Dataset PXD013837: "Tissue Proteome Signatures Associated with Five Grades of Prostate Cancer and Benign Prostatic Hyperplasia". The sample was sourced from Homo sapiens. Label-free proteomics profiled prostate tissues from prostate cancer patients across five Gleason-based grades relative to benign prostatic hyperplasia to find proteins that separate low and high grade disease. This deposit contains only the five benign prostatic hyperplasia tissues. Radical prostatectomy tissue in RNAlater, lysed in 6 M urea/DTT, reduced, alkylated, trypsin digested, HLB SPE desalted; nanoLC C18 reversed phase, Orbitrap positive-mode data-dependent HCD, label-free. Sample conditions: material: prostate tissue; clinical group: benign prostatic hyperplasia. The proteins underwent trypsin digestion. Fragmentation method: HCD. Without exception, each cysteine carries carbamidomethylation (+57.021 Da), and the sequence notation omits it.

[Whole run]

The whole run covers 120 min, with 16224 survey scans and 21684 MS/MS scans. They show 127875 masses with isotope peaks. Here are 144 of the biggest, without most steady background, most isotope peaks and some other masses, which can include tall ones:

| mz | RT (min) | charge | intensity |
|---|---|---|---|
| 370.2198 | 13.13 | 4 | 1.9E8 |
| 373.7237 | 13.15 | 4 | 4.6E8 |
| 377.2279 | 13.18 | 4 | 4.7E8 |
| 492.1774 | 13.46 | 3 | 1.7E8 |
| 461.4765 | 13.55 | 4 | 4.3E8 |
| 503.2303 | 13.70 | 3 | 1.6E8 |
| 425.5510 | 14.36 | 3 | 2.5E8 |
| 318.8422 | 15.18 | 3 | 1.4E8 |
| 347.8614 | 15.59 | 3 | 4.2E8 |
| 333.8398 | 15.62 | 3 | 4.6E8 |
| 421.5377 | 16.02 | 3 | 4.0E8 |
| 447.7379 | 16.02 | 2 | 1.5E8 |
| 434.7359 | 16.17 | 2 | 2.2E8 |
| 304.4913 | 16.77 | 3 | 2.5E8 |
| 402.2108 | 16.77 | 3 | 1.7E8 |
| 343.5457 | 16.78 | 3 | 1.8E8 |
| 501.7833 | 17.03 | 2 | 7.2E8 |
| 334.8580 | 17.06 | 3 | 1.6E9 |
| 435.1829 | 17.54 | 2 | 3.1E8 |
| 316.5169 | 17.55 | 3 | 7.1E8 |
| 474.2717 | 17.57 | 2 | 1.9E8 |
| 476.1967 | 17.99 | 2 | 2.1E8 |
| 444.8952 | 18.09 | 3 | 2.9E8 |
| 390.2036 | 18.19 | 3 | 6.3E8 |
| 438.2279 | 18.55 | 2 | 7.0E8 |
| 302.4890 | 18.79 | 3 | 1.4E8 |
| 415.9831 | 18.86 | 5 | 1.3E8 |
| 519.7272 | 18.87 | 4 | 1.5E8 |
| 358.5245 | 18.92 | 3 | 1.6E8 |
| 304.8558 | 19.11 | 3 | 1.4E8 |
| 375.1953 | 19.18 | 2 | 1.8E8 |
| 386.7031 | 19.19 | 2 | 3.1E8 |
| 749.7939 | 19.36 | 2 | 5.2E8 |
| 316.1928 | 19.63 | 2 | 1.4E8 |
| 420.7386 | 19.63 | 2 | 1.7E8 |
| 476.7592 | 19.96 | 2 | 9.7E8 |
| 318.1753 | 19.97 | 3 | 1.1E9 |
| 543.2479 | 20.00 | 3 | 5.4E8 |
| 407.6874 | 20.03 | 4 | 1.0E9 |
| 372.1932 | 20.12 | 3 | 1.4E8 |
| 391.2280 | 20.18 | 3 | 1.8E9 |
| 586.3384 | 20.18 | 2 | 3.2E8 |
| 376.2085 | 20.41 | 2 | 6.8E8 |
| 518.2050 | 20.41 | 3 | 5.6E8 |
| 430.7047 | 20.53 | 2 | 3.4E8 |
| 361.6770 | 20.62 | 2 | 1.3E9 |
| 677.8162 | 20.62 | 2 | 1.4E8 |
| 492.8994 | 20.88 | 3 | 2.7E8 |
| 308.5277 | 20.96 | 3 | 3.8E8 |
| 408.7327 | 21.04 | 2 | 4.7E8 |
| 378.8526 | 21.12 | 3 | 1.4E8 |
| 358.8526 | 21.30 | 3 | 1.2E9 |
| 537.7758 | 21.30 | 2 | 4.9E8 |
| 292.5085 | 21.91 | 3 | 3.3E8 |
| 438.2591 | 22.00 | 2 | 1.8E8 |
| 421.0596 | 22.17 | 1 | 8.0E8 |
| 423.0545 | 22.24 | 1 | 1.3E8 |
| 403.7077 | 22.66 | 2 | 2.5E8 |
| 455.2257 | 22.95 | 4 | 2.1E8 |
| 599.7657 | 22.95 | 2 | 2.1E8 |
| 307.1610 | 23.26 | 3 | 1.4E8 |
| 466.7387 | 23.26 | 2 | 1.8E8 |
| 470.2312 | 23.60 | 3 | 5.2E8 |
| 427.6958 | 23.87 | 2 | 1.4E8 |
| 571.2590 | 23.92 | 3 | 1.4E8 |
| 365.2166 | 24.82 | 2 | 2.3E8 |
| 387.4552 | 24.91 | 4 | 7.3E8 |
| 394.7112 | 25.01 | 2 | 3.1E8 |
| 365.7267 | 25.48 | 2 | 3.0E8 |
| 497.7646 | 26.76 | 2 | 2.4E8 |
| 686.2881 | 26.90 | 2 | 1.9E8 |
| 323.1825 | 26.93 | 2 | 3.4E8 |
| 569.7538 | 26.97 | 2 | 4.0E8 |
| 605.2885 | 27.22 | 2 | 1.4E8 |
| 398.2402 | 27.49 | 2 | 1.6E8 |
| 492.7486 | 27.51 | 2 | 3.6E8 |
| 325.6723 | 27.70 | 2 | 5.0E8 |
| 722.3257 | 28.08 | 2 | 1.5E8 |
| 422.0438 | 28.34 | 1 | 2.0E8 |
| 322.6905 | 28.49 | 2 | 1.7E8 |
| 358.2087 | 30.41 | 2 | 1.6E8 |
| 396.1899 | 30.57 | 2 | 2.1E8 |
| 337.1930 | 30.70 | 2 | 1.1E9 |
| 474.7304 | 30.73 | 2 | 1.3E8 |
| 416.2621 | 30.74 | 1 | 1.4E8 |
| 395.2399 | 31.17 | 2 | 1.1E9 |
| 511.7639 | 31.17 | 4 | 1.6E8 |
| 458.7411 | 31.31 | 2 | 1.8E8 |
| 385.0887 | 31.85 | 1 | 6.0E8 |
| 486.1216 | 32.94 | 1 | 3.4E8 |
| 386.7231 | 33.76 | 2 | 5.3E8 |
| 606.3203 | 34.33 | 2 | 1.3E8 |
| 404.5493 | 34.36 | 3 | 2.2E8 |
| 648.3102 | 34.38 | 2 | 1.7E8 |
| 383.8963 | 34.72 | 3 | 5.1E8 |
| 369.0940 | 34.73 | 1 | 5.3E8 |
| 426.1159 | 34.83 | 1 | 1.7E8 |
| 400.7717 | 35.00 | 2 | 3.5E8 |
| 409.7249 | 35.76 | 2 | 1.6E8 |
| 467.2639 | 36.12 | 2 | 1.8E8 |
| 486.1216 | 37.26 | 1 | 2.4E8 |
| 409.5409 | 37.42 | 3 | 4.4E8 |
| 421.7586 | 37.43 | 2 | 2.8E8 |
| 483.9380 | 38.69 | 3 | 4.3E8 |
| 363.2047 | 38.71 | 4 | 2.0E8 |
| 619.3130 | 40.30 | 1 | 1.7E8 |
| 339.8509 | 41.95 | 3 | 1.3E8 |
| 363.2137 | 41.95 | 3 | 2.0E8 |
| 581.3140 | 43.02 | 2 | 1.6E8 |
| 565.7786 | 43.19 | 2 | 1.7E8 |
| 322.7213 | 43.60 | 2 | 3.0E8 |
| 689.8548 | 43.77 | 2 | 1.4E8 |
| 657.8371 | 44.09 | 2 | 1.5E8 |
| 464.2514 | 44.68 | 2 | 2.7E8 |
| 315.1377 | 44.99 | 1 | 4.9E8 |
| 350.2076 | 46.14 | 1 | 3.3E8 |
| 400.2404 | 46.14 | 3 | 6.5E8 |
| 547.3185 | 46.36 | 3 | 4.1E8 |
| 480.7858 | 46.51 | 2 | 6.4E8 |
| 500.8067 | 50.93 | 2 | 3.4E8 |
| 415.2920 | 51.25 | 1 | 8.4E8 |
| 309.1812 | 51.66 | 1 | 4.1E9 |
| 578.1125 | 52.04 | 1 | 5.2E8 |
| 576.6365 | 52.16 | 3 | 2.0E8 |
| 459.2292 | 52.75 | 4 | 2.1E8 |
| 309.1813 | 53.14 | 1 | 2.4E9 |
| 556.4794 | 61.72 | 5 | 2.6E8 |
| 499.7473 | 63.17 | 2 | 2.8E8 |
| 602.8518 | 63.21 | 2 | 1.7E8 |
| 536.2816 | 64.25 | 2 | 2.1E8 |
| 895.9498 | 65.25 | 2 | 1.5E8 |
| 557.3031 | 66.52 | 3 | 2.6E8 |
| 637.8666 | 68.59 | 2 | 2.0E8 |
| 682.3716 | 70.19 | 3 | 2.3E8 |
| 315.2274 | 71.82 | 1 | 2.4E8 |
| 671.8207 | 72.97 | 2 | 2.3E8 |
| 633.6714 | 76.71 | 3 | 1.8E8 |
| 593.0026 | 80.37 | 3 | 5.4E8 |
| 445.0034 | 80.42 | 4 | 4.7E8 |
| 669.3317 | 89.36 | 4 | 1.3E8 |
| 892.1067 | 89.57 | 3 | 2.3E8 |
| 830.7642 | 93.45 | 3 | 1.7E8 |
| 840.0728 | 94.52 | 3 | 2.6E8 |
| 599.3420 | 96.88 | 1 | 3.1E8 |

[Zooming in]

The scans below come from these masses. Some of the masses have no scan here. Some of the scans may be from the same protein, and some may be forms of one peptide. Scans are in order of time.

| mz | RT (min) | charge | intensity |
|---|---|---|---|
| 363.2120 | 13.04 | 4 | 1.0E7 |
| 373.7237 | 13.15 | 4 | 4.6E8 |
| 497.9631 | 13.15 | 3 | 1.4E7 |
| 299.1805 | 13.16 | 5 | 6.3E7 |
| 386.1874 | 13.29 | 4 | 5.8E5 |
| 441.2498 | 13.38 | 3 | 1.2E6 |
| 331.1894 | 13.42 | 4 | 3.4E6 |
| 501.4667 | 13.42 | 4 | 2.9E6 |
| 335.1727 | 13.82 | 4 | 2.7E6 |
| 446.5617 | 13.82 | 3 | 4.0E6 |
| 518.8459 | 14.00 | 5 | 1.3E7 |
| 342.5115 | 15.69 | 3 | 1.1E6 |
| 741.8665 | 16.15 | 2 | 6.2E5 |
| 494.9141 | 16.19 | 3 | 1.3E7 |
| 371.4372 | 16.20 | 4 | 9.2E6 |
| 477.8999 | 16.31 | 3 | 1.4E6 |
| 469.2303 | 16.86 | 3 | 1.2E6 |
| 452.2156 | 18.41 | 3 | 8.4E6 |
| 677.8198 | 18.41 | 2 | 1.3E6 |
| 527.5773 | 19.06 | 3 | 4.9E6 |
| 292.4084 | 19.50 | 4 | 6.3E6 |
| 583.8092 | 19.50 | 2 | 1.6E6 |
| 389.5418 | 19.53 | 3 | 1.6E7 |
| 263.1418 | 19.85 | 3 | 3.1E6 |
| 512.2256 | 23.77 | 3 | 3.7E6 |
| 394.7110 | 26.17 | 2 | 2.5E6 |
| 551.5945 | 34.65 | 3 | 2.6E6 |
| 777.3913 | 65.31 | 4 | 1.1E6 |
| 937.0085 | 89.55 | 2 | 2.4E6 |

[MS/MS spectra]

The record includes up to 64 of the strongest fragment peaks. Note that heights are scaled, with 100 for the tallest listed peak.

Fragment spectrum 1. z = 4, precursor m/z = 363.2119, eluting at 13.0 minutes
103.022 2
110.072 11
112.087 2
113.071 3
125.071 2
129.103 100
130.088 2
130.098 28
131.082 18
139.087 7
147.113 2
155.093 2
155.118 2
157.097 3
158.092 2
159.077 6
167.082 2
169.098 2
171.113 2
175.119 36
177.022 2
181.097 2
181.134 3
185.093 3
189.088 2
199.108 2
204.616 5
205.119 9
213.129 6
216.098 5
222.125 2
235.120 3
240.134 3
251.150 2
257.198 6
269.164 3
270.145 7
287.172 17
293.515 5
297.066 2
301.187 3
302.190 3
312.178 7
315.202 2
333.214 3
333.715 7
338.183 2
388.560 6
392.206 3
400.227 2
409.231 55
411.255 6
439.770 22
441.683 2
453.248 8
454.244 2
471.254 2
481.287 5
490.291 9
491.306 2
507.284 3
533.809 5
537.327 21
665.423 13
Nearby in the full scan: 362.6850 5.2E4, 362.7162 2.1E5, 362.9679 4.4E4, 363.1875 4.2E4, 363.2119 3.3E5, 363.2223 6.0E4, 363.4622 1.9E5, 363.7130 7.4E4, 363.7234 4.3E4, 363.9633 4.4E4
Best candidate: KSAPSTGGVKKPHR
P(correct): 0.99
Source protein: Histone H3.3 (H3-3A, P84243)
Assigned peaks:
* 175.119 = y1
* 312.178 = y2
* 409.231 = y3
* 205.119 = y3++
* 537.327 = y4
* 269.164 = y4++
* 665.423 = y5
* 333.214 = y5++
* 411.255 = y7++
* 439.770 = y8++
* 293.515 = y8+++
* 490.291 = y9++
* 533.809 = y10++
* 388.560 = y11+++
* 287.172 = b3
* 471.254 = b5
* 158.092 = y1-NH3
* 392.206 = y3-NH3
* 481.287 = y9-H2O++
* 199.108 = b2-NH3
* 270.145 = b3-NH3
* 453.248 = b5-H2O
* 129.103 = internal GV-CO
* 131.082 = internal SA-CO
* 157.097 = internal GV
* 159.077 = internal SA
* 167.082 = internal PS-H2O
* 169.098 = internal AP
* 185.093 = internal PS
* 189.088 = internal ST
* 216.098 = internal TGG
* 235.120 = internal PH
* 257.198 = internal KK
* 491.306 = internal KKPH
* 110.072 = imm(H)
* 112.087 = imm(R-NH3)

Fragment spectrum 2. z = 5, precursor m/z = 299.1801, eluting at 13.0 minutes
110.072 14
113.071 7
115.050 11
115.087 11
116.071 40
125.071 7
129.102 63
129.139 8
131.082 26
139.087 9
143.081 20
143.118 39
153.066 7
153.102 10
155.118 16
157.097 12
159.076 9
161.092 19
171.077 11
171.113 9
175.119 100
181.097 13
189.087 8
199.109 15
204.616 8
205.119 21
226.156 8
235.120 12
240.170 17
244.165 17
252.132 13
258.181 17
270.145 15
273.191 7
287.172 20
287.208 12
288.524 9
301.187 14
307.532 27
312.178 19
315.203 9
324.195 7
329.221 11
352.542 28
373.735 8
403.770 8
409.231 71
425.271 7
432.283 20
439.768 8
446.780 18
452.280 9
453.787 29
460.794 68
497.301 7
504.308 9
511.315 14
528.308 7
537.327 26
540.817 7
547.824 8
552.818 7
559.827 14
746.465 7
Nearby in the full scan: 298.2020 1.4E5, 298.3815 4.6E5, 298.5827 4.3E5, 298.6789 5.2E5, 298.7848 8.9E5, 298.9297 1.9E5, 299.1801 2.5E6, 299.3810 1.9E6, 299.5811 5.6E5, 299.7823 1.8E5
Against scan 1, this peptide measures about 42.05 Da heavier. The peaks in common include scan 1's b3, y1, y2, y3, y3++ and y4. Shifted by that mass, divided by the ion's charge: scan 1's y7++ to 432.283, y8++ to 460.794, y8+++ to 307.532, y9++ to 511.315.
Best candidate: KSAPSTGGVK[Trimethyl]KPHR
P(correct): 0.85
Other candidates: anything else, probability 0.15
Source protein: Histone H3.3 (H3-3A, P84243)
Assigned peaks:
* 175.119 = y1
* 312.178 = y2
* 409.231 = y3
* 205.119 = y3++
* 537.327 = y4
* 403.770 = y6++
* 432.283 = y7++
* 288.524 = y7+++
* 460.794 = y8++
* 307.532 = y8+++
* 511.315 = y9++
* 287.172 = b3
* 452.280 = y8-NH3++
* 199.109 = b2-NH3
* 270.145 = b3-NH3
* 115.050 = internal GG
* 129.102 = internal GV-CO
* 131.082 = internal SA-CO
* 157.097 = internal GV
* 159.076 = internal SA
* 161.092 = internal ST-CO
* 171.077 = internal ST-H2O
* 189.087 = internal ST
* 226.156 = internal KP
* 235.120 = internal PH
* 110.072 = imm(H)

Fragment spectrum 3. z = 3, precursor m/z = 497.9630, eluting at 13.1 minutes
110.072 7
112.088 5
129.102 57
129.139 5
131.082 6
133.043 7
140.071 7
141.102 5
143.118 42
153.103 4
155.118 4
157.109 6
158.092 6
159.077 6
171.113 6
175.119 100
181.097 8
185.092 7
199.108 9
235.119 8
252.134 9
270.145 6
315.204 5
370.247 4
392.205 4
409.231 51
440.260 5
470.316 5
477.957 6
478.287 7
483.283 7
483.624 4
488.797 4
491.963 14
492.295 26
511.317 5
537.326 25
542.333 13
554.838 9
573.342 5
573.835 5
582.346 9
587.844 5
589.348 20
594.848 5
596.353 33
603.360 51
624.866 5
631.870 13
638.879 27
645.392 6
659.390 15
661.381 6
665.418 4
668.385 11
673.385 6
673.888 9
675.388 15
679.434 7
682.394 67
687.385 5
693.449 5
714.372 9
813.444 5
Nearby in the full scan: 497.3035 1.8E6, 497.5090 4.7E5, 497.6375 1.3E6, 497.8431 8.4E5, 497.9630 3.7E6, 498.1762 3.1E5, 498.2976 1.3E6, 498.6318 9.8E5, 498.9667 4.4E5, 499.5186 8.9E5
Best candidate: KSLPGALSRHGIQK
P(correct): 0.65
Other candidates: anything else, probability 0.35
Source protein: Isoform 5 of Sp110 nuclear body protein (SP110, Q9HB58-5), if the peptide is right
Assigned peaks:
* 582.346 = y5
* 638.879 = y12++
* 682.394 = y13++
* 483.283 = b5
* 673.385 = b13++
* 129.102 = y1-H2O
* 370.247 = y3-H2O
* 573.342 = y11-H2O++
* 673.888 = y13-NH3++
* 199.108 = b2-NH3
* 491.963 = parent-H2O+++
* 492.295 = parent-NH3+++
* 110.072 = imm(H)
* 112.088 = imm(R-NH3)

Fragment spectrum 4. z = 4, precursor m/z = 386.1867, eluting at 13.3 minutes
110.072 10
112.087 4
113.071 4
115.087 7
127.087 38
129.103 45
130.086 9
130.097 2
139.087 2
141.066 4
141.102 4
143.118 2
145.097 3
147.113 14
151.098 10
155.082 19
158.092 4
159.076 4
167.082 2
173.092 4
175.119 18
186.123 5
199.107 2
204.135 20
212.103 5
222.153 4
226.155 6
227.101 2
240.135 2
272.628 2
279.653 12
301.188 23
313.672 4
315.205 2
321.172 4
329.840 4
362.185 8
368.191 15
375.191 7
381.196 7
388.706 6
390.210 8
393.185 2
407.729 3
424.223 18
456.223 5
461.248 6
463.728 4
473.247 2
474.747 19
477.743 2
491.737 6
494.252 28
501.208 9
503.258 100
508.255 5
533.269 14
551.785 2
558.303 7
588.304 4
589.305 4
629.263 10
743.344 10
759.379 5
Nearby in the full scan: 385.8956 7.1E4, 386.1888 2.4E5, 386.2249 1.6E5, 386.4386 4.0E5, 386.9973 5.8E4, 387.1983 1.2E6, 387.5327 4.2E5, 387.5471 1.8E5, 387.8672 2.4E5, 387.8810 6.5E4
Best candidate: GDRGDAGPKGADGSPGK
P(correct): 0.90
Source protein: Collagen alpha-1(I) chain (COL1A1, P02452)
Assigned peaks:
* 147.113 = y1
* 204.135 = y2
* 301.188 = y3
* 151.098 = y3++
* 501.208 = b5
* 629.263 = b7
* 456.223 = b10++
* 491.737 = b11++
* 129.103 = y1-H2O
* 130.086 = y1-NH3
* 186.123 = y2-H2O
* 112.087 = imm(R-NH3)

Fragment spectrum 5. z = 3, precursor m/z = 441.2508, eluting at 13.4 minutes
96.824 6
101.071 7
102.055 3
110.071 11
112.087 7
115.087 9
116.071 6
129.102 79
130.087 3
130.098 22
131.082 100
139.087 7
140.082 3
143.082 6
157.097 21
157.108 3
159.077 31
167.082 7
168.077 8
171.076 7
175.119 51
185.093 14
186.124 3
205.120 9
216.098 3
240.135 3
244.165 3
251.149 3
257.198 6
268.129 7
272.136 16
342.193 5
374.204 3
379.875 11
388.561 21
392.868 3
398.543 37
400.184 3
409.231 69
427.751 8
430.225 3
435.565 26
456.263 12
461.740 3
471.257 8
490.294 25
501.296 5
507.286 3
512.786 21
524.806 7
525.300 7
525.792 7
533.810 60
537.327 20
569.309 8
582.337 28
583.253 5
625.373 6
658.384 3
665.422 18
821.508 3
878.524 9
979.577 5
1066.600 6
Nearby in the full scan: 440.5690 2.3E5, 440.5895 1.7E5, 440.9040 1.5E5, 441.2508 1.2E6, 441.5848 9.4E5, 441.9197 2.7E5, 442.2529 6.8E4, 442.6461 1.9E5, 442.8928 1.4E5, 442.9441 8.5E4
Compared with scan 1, this peptide measures about 128.09 Da lighter. Shared peaks include scan 1's y1, y3, y3++, y4, y5, y9++, y10++ and y11+++.
Best candidate: SAPSTGGVKKPHR
P(correct): 0.99
Source protein: Histone H3.3 (H3-3A, P84243)
Assigned peaks:
* 175.119 = y1
* 409.231 = y3
* 205.120 = y3++
* 537.327 = y4
* 665.422 = y5
* 821.508 = y7
* 979.577 = y9
* 490.294 = y9++
* 533.810 = y10++
* 582.337 = y11++
* 388.561 = y11+++
* 159.077 = b2
* 157.108 = y1-H2O
* 524.806 = y10-H2O++
* 525.300 = y10-NH3++
* 131.082 = a2
* 129.102 = internal GV-CO
* 157.097 = internal GV
* 167.082 = internal PS-H2O
* 185.093 = internal PS
* 216.098 = internal TGG
* 257.198 = internal KK
* 400.184 = internal PSTGG
* 110.071 = imm(H)
* 112.087 = imm(R-NH3)

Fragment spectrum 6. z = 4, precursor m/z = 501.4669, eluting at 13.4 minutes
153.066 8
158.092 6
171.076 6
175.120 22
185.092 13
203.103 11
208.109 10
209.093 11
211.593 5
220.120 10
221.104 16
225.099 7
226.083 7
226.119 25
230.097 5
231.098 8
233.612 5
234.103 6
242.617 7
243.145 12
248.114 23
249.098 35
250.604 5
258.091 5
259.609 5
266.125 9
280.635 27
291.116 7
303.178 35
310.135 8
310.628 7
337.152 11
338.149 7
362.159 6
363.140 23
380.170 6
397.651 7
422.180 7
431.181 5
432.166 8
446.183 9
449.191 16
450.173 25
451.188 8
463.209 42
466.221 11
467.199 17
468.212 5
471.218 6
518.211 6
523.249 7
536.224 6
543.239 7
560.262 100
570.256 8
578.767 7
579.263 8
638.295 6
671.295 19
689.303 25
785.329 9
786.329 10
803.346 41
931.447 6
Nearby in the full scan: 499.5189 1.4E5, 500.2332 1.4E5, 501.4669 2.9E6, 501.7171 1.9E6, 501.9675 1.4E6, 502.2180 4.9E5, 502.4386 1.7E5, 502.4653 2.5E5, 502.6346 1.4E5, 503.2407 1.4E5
Best candidate: QHNSCTTENKNEPCGAR
P(correct): 0.99
Source protein: Integrin alpha-1 (ITGA1, P56199)
Assigned peaks:
* 175.120 = y1
* 303.178 = y3
* 463.209 = y4
* 560.262 = y5
* 280.635 = y5++
* 689.303 = y6
* 803.346 = y7
* 931.447 = y8
* 466.221 = y8++
* 523.249 = y9++
* 638.295 = y11++
* 266.125 = b2
* 380.170 = b3
* 467.199 = b4
* 234.103 = b4++
* 158.092 = y1-NH3
* 446.183 = y4-NH3
* 543.239 = y5-NH3
* 671.295 = y6-H2O
* 785.329 = y7-H2O
* 786.329 = y7-NH3
* 578.767 = y10-H2O++
* 579.263 = y10-NH3++
* 248.114 = b2-H2O
* 249.098 = b2-NH3
* 362.159 = b3-H2O
* 363.140 = b3-NH3
* 449.191 = b4-H2O
* 450.173 = b4-NH3
* 225.099 = b4-H2O++
* 185.092 = internal TT-H2O
* 203.103 = internal TT
* 230.097 = internal PC-CO
* 231.098 = internal TE
* 243.145 = internal NK
* 258.091 = internal PC

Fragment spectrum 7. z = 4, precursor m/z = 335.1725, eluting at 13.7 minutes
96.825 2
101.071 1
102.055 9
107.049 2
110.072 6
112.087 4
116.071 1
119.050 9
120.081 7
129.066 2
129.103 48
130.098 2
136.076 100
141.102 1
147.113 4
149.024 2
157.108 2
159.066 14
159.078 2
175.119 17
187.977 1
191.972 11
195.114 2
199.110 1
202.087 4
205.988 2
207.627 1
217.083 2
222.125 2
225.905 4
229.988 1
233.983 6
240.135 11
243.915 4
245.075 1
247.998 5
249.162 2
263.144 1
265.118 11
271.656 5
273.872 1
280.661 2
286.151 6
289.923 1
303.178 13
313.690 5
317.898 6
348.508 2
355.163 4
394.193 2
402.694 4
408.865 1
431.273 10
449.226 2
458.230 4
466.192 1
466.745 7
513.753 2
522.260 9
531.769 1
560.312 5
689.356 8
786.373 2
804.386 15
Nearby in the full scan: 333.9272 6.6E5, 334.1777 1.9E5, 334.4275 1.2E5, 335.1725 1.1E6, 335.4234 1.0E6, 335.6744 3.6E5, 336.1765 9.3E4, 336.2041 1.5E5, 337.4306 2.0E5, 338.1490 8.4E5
Best candidate: IYEKDEEKQR
P(correct): 0.99
Source protein: Isoform 2 of Glyoxalase domain-containing protein 4 (GLOD4, Q9HC38-2) (or a close relative)
Assigned peaks:
* 175.119 = y1
* 303.178 = y2
* 431.273 = y3
* 560.312 = y4
* 280.661 = y4++
* 689.356 = y5
* 804.386 = y6
* 402.694 = y6++
* 466.745 = y7++
* 408.865 = y9+++
* 157.108 = y1-H2O
* 286.151 = y2-NH3
* 207.627 = y3-NH3++
* 271.656 = y4-H2O++
* 786.373 = y6-H2O
* 458.230 = y7-NH3++
* 522.260 = y8-H2O++
* 249.162 = a2
* 217.083 = internal DE-CO
* 245.075 = internal DE
* 101.071 = imm(Q)
* 102.055 = imm(E)
* 112.087 = imm(R-NH3)
* 136.076 = imm(Y)

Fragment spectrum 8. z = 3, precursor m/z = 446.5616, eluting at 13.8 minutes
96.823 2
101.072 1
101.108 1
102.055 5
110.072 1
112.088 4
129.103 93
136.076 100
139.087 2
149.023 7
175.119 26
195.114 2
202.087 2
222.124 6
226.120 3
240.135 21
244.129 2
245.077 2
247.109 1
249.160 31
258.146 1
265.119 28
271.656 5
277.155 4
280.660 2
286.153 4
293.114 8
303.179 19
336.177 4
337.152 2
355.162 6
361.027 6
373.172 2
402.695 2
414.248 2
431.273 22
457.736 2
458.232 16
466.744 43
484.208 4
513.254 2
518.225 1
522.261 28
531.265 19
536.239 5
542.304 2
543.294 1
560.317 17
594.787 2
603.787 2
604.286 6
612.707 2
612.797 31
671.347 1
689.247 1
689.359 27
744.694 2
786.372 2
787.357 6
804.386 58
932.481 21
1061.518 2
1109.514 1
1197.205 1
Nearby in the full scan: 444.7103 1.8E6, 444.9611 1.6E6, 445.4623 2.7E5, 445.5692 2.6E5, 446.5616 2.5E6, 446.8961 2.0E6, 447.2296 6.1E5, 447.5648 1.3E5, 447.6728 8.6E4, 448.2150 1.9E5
The same neutral mass as scan 7, in a different charge state and at about the same time. Shared peaks include that scan's y2, y3, y4, y4++, y5, y6, y6++ and y7++.
Best candidate: IYEKDEEKQR
P(correct): 0.99
Source protein: Isoform 2 of Glyoxalase domain-containing protein 4 (GLOD4, Q9HC38-2) (or a close relative)
Assigned peaks:
* 175.119 = y1
* 303.179 = y2
* 431.273 = y3
* 560.317 = y4
* 280.660 = y4++
* 689.359 = y5
* 804.386 = y6
* 402.695 = y6++
* 932.481 = y7
* 466.744 = y7++
* 1061.518 = y8
* 531.265 = y8++
* 612.797 = y9++
* 277.155 = b2
* 286.153 = y2-NH3
* 414.248 = y3-NH3
* 542.304 = y4-H2O
* 543.294 = y4-NH3
* 271.656 = y4-H2O++
* 671.347 = y5-H2O
* 336.177 = y5-H2O++
* 786.372 = y6-H2O
* 787.357 = y6-NH3
* 457.736 = y7-H2O++
* 458.232 = y7-NH3++
* 522.261 = y8-H2O++
* 603.787 = y9-H2O++
* 604.286 = y9-NH3++
* 249.160 = a2
* 240.135 = internal EK-H2O
* 244.129 = internal KD
* 245.077 = internal DE
* 258.146 = internal EK
* 265.119 = internal YE-CO
* 293.114 = internal YE
* 355.162 = internal EKD-H2O
* 373.172 = internal EKD
* 536.239 = internal YEKD
* 101.072 = imm(Q)
* 101.108 = imm(K)
* 102.055 = imm(E)
* 112.088 = imm(R-NH3)
* 136.076 = imm(Y)

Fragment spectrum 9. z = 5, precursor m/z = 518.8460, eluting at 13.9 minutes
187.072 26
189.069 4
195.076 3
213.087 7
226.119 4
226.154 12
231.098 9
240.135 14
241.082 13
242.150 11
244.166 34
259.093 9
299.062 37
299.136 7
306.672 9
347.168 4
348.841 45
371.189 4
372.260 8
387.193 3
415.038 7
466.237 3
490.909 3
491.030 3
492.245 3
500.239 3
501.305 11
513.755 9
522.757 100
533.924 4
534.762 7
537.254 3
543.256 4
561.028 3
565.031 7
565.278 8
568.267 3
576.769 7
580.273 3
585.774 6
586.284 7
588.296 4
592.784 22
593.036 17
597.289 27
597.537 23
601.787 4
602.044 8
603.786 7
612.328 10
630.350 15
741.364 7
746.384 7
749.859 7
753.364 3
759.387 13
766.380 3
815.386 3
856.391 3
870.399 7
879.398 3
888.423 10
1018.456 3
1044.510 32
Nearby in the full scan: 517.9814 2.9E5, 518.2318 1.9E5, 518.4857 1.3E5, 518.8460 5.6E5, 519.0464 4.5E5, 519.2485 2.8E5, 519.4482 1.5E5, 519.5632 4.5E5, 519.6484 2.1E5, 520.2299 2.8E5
Best candidate: no confident match

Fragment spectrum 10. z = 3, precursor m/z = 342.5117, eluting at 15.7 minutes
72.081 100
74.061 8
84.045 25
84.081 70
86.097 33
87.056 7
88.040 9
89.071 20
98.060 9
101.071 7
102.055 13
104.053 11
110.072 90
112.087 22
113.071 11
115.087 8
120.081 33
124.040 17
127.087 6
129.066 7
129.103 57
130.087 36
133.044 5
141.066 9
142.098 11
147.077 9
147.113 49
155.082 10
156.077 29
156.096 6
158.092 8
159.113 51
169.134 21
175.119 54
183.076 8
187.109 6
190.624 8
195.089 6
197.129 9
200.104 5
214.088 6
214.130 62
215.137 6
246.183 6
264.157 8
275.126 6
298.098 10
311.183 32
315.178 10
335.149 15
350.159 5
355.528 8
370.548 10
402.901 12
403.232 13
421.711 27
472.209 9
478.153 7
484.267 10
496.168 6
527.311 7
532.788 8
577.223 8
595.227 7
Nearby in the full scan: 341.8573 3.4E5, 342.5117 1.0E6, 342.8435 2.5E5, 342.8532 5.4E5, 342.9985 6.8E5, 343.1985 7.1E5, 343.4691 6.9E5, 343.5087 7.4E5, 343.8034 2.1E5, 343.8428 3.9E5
Best candidate: AQCHSVPVK
P(correct): 0.75
Other candidates: anything else, probability 0.25
Source protein: Tissue-type plasminogen activator (PLAT, P00750), if the peptide is right
Assigned peaks:
* 147.113 = y1
* 74.061 = y1++
* 246.183 = y2
* 200.104 = b2
* 129.103 = y1-H2O
* 130.087 = y1-NH3
* 183.076 = b2-NH3
* 72.081 = imm(V)
* 84.045 = imm(Q-NH3)
* 84.081 = imm(K-NH3)
* 101.071 = imm(Q)
* 110.072 = imm(H)
* 133.044 = imm(C(cam))

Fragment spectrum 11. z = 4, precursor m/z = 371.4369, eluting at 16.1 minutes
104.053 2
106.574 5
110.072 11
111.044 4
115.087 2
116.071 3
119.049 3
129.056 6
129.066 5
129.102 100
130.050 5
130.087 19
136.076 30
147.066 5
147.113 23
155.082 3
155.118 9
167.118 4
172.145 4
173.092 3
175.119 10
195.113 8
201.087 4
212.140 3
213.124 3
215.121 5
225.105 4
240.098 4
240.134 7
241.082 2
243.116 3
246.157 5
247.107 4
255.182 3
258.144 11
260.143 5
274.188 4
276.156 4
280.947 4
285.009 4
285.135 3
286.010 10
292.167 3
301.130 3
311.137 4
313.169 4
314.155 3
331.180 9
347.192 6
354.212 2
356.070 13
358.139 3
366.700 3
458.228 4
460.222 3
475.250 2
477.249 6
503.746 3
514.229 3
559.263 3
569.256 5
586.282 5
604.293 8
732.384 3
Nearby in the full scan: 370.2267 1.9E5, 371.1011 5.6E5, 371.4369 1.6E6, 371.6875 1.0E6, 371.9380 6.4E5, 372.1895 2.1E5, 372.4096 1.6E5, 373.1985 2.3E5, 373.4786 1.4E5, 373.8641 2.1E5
Best candidate: KMAEQYKEQAEK
P(correct): 0.99
Source protein: Myosin-11 (MYH11, P35749)
Assigned peaks:
* 147.113 = y1
* 276.156 = y2
* 347.192 = y3
* 475.250 = y4
* 604.293 = y5
* 732.384 = y6
* 366.700 = y6++
* 260.143 = b2
* 331.180 = b3
* 460.222 = b4
* 129.102 = y1-H2O
* 130.087 = y1-NH3
* 258.144 = y2-H2O
* 458.228 = y4-NH3
* 586.282 = y5-H2O
* 503.746 = y8-NH3++
* 243.116 = b2-NH3
* 313.169 = b3-H2O
* 314.155 = b3-NH3
* 104.053 = imm(M)
* 136.076 = imm(Y)

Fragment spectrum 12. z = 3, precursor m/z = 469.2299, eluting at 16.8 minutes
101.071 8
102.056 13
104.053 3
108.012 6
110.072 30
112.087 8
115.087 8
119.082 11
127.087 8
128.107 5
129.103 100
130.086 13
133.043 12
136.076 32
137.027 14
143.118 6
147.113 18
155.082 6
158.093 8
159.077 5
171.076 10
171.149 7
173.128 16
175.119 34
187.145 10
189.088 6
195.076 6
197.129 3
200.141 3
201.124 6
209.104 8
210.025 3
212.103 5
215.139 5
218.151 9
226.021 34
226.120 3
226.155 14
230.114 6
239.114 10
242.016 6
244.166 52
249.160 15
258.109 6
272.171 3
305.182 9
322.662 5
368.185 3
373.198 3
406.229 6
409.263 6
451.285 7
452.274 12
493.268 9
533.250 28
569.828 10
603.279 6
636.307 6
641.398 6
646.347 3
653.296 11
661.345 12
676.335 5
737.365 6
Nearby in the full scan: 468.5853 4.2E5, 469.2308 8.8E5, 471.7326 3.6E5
Best candidate: TQTHATLCSTSAK
P(correct): 0.99
Source protein: Dihydropyrimidine dehydrogenase [NADP(+)] (DPYD, Q12882)
Assigned peaks:
* 147.113 = y1
* 218.151 = y2
* 305.182 = y3
* 406.229 = y4
* 493.268 = y5
* 653.296 = y6
* 230.114 = b2
* 129.103 = y1-H2O
* 130.086 = y1-NH3
* 200.141 = y2-H2O
* 201.124 = y2-NH3
* 212.103 = b2-H2O
* 101.071 = imm(Q)
* 110.072 = imm(H)
* 133.043 = imm(C(cam))

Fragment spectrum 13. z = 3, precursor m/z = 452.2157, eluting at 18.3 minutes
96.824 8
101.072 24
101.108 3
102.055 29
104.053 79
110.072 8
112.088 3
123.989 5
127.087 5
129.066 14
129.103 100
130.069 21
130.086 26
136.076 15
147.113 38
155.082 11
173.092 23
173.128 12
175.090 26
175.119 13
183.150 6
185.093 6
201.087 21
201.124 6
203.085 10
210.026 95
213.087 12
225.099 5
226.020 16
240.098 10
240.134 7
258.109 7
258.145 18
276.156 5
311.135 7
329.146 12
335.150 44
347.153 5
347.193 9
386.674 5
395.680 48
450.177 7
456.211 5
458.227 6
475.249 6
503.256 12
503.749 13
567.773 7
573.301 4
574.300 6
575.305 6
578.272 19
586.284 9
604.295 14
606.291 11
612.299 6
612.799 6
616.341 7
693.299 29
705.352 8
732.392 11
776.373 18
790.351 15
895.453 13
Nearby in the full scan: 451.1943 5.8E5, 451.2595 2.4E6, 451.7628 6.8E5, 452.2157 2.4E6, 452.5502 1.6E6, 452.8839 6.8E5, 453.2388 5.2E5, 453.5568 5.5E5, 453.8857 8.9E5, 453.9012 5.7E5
Compared with scan 11, this peptide measures about 128.09 Da lighter. Recurring here: scan 11's y1, y2, y3, y4, y5 and y6. Moved by the same mass: scan 11's b3 to 203.085 (b2 here).
Best candidate: MAEQYKEQAEK
P(correct): 0.99
Source protein: Myosin-11 (MYH11, P35749)
Assigned peaks:
* 147.113 = y1
* 276.156 = y2
* 347.193 = y3
* 475.249 = y4
* 604.295 = y5
* 732.392 = y6
* 895.453 = y7
* 612.299 = y10++
* 203.085 = b2
* 129.103 = y1-H2O
* 130.086 = y1-NH3
* 258.145 = y2-H2O
* 130.069 = y2-NH3++
* 458.227 = y4-NH3
* 586.284 = y5-H2O
* 503.256 = y8-H2O++
* 503.749 = y8-NH3++
* 567.773 = y9-H2O++
* 175.090 = a2
* 311.135 = internal AEQ-H2O
* 329.146 = internal AEQ
* 101.072 = imm(Q)
* 101.108 = imm(K)
* 102.055 = imm(E)
* 104.053 = imm(M)
* 136.076 = imm(Y)
* 612.799 = y10++ isotope

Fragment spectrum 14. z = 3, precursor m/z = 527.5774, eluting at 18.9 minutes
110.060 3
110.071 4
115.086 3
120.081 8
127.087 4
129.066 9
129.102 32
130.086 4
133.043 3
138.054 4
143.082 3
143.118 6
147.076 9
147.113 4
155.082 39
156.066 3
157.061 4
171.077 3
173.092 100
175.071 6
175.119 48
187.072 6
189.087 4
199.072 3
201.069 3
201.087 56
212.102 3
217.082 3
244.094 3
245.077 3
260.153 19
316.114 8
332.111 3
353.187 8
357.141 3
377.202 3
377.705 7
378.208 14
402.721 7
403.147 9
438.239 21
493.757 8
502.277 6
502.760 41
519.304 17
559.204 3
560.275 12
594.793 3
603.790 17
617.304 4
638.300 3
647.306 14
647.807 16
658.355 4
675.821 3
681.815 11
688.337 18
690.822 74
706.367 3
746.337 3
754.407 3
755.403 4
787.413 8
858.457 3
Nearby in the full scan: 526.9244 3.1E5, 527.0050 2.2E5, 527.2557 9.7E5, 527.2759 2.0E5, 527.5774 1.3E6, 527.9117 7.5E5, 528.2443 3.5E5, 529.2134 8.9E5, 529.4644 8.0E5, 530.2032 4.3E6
Best candidate: AESSSDEAVADTSRR
P(correct): 0.99
Source protein: Laminin subunit alpha-4 (LAMA4, Q16363)
Assigned peaks:
* 175.119 = y1
* 519.304 = y4
* 260.153 = y4++
* 353.187 = y6++
* 402.721 = y7++
* 438.239 = y8++
* 502.760 = y9++
* 560.275 = y10++
* 603.790 = y11++
* 647.306 = y12++
* 690.822 = y13++
* 201.087 = b2
* 502.277 = y4-NH3
* 617.304 = y5-NH3
* 688.337 = y6-NH3
* 787.413 = y7-NH3
* 493.757 = y9-H2O++
* 638.300 = y12-H2O++
* 681.815 = y13-H2O++
* 746.337 = y14-H2O++
* 357.141 = b4-H2O
* 559.204 = b6-H2O
* 173.092 = a2
* 147.076 = internal SS-CO
* 157.061 = internal SS-H2O
* 171.077 = internal TS-H2O
* 175.071 = internal SS
* 187.072 = internal AD
* 189.087 = internal TS
* 199.072 = internal ES-H2O
* 217.082 = internal ES
* 245.077 = internal DE
* 316.114 = internal DEA
* 332.111 = internal SDE
* 403.147 = internal SDEA
* 647.807 = y12++ isotope

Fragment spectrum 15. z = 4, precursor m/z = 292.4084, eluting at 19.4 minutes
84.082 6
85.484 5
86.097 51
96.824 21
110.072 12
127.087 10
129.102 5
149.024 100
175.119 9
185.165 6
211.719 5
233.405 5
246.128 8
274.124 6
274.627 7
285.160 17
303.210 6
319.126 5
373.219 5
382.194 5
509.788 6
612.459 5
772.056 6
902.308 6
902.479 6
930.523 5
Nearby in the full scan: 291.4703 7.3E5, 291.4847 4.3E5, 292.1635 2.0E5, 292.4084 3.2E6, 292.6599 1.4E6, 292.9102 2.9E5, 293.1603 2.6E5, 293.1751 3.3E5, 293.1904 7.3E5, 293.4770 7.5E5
Best candidate: CIIPNHEKR
P(correct): 0.98
Source protein: Myosin-11 (MYH11, P35749) (or a close relative)
Assigned peaks:
* 175.119 = y1
* 303.210 = y2
* 285.160 = y4++
* 274.124 = b2
* 382.194 = y6-NH3++
* 246.128 = a2
* 84.082 = imm(K-NH3)
* 86.097 = imm(L/I)
* 110.072 = imm(H)

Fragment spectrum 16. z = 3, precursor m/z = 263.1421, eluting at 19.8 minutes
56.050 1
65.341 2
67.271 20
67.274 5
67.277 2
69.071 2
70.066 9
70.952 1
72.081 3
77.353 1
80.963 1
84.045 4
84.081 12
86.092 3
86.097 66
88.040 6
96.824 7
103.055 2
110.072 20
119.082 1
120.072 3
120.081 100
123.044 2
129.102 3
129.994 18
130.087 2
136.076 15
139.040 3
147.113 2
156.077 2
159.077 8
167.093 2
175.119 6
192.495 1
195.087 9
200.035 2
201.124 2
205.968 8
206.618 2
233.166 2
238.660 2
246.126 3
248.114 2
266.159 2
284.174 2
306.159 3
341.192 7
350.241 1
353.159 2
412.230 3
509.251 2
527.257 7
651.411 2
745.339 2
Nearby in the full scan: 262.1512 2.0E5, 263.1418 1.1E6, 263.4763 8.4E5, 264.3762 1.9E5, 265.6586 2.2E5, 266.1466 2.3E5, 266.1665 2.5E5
Best candidate: FLDAGHK
P(correct): 0.98
Source protein: Protein disulfide-isomerase A3 (PDIA3, P30101)
Assigned peaks:
* 147.113 = y1
* 284.174 = y2
* 341.192 = y3
* 412.230 = y4
* 206.618 = y4++
* 527.257 = y5
* 129.102 = y1-H2O
* 130.087 = y1-NH3
* 266.159 = y2-H2O
* 509.251 = y5-H2O
* 233.166 = a2
* 167.093 = internal GH-CO
* 195.087 = internal GH
* 84.081 = imm(K-NH3)
* 86.097 = imm(L/I)
* 88.040 = imm(D)
* 110.072 = imm(H)
* 120.081 = imm(F)

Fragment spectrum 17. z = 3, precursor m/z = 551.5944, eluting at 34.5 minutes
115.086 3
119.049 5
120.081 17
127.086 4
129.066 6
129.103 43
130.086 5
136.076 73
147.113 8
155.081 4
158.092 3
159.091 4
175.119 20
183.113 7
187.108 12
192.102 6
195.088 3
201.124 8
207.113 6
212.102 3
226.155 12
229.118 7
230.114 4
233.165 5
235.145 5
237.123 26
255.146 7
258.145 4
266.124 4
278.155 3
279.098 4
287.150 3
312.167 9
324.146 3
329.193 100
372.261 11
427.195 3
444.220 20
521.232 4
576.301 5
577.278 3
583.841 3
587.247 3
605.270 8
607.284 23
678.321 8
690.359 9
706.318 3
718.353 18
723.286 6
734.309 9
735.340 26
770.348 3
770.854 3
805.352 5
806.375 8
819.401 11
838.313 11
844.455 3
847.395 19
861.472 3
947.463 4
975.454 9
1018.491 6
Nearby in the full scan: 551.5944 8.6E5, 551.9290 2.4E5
Best candidate: IFRDGEEAGAYDGPR
P(correct): 0.99
Source protein: Protein disulfide-isomerase A3 (PDIA3, P30101)
Assigned peaks:
* 175.119 = y1
* 329.193 = y3
* 444.220 = y4
* 607.284 = y5
* 678.321 = y6
* 735.340 = y7
* 806.375 = y8
* 770.348 = y14++
* 718.353 = b6
* 847.395 = b7
* 975.454 = b9
* 158.092 = y1-NH3
* 255.146 = y2-NH3
* 312.167 = y3-NH3
* 427.195 = y4-NH3
* 233.165 = a2
* 690.359 = a6
* 819.401 = a7
* 947.463 = a9
* 127.086 = internal GP-CO
* 129.066 = internal AG
* 155.081 = internal GP
* 279.098 = internal YD
* 120.081 = imm(F)
* 136.076 = imm(Y)
* 770.854 = y14++ isotope

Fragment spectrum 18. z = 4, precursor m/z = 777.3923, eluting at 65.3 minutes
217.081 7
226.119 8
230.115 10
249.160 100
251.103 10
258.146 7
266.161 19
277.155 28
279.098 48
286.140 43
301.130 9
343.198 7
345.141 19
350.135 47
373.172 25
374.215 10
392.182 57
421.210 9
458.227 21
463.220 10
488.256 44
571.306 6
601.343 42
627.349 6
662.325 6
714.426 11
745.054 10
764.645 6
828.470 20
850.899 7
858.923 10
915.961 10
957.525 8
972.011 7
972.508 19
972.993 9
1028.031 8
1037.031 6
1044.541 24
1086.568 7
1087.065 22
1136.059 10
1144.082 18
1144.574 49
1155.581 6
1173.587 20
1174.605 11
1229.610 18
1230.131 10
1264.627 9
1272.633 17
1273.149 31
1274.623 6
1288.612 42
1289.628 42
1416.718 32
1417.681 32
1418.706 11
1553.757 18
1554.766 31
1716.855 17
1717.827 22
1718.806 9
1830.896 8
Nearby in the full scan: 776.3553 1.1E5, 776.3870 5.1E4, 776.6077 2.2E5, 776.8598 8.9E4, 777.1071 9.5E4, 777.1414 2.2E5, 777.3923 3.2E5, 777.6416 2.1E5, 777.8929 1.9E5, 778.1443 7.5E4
Best candidate: IYDAVSGIDTQIIYHKDESENLLNQAR as its M+1 isotope
P(correct): 0.75
Other candidates: IYDAVSGIDTQ[Deamidated]IIYHKDESENLLNQAR, probability 0.10; anything else, probability 0.15
The 1 Da shift has two readings: isotope or deamidation.
Source protein: Laminin subunit alpha-4 (LAMA4, Q16363)
Assigned peaks, taking the likeliest candidate:
* 374.215 = y3
* 488.256 = y4
* 601.343 = y5
* 714.426 = y6
* 828.470 = y7
* 957.525 = y8
* 1044.541 = y9
* 1173.587 = y10
* 1288.612 = y11
* 1416.718 = y12
* 1553.757 = y13
* 1716.855 = y14
* 858.923 = y14++
* 972.011 = y16++
* 1086.568 = y18++
* 1144.082 = y19++
* 1272.633 = y22++
* 277.155 = b2
* 392.182 = b3
* 463.220 = b4
* 1155.581 = y10-H2O
* 249.160 = a2
* 217.081 = internal DT
* 230.115 = internal TQ
* 251.103 = internal YD-CO
* 258.146 = internal AVS
* 266.161 = internal HK
* 279.098 = internal YD
* 286.140 = internal DAV
* 301.130 = internal YH
* 343.198 = internal TQI
* 345.141 = internal DTQ
* 350.135 = internal YDA
* 373.172 = internal KDE
* 458.227 = internal IDTQ
* 972.508 = y16++ isotope
* 1087.065 = y18++ isotope
* 1144.574 = y19++ isotope
* 1554.766 = y13 isotope

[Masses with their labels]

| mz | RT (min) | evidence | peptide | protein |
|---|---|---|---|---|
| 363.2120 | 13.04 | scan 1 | KSAPSTGGVKKPHR | H3-3A |
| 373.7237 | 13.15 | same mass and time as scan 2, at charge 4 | KSAPSTGGVK[Trimethyl]KPHR | H3-3A |
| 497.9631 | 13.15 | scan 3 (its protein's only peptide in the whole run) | KSLPGALSRHGIQK (uncertain) | SP110, if the peptide is right (rests on one peptide) |
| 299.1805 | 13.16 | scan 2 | KSAPSTGGVK[Trimethyl]KPHR | H3-3A |
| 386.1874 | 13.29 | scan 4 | GDRGDAGPKGADGSPGK | COL1A1 |
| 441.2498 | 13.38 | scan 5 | SAPSTGGVKKPHR | H3-3A |
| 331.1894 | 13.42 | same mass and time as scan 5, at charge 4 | SAPSTGGVKKPHR | H3-3A |
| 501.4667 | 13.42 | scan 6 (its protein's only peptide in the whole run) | QHNSCTTENKNEPCGAR | ITGA1 (rests on one peptide) |
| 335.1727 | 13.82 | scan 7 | IYEKDEEKQR | GLOD4 (or a close relative) |
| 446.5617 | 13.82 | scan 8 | IYEKDEEKQR | GLOD4 (or a close relative) |
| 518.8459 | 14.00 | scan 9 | no label | - |
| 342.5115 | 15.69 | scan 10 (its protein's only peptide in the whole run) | AQCHSVPVK (uncertain) | PLAT, if the peptide is right (rests on one peptide) |
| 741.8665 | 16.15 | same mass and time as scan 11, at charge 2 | KMAEQYKEQAEK | MYH11 |
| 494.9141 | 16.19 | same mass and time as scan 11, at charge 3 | KMAEQYKEQAEK | MYH11 |
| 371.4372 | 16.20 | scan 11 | KMAEQYKEQAEK | MYH11 |
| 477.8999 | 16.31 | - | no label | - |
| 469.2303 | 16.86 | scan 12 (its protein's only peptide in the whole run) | TQTHATLCSTSAK | DPYD (rests on one peptide) |
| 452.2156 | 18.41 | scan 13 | MAEQYKEQAEK | MYH11 |
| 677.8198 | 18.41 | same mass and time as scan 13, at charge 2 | MAEQYKEQAEK | MYH11 |
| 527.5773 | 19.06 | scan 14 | AESSSDEAVADTSRR | LAMA4 |
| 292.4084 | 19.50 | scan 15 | CIIPNHEKR | MYH11 (or a close relative) |
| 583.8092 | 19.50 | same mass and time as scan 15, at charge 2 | CIIPNHEKR | MYH11 (or a close relative) |
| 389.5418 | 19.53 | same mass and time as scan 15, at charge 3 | CIIPNHEKR | MYH11 (or a close relative) |
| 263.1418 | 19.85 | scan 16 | FLDAGHK | PDIA3 |
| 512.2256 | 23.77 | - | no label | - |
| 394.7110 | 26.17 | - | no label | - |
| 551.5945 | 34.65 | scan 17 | IFRDGEEAGAYDGPR | PDIA3 |
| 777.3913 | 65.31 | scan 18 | IYDAVSGIDTQIIYHKDESENLLNQAR as its M+1 isotope (uncertain) | LAMA4 |
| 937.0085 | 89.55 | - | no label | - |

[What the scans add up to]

- Scans 1, 2 and 5: 2 peptides of Histone H3.3 (H3-3A, P84243). These scans cover residues 28-41 of its 136 residues.
- Scans 11, 13 and 15: 3 peptides of Myosin-11 (MYH11, P35749). These scans cover residues 678-686 and 1863-1874 of its 1972 residues. 1 of the peptides could also come from a close relative.
- Scans 14 and 18: 2 peptides of Laminin subunit alpha-4 (LAMA4, Q16363). These scans cover residues 651-677 and 683-697 of its 1823 residues.
- Scans 16 and 17: 2 peptides of Protein disulfide-isomerase A3 (PDIA3, P30101). These scans cover residues 105-119 and 290-296 of its 505 residues.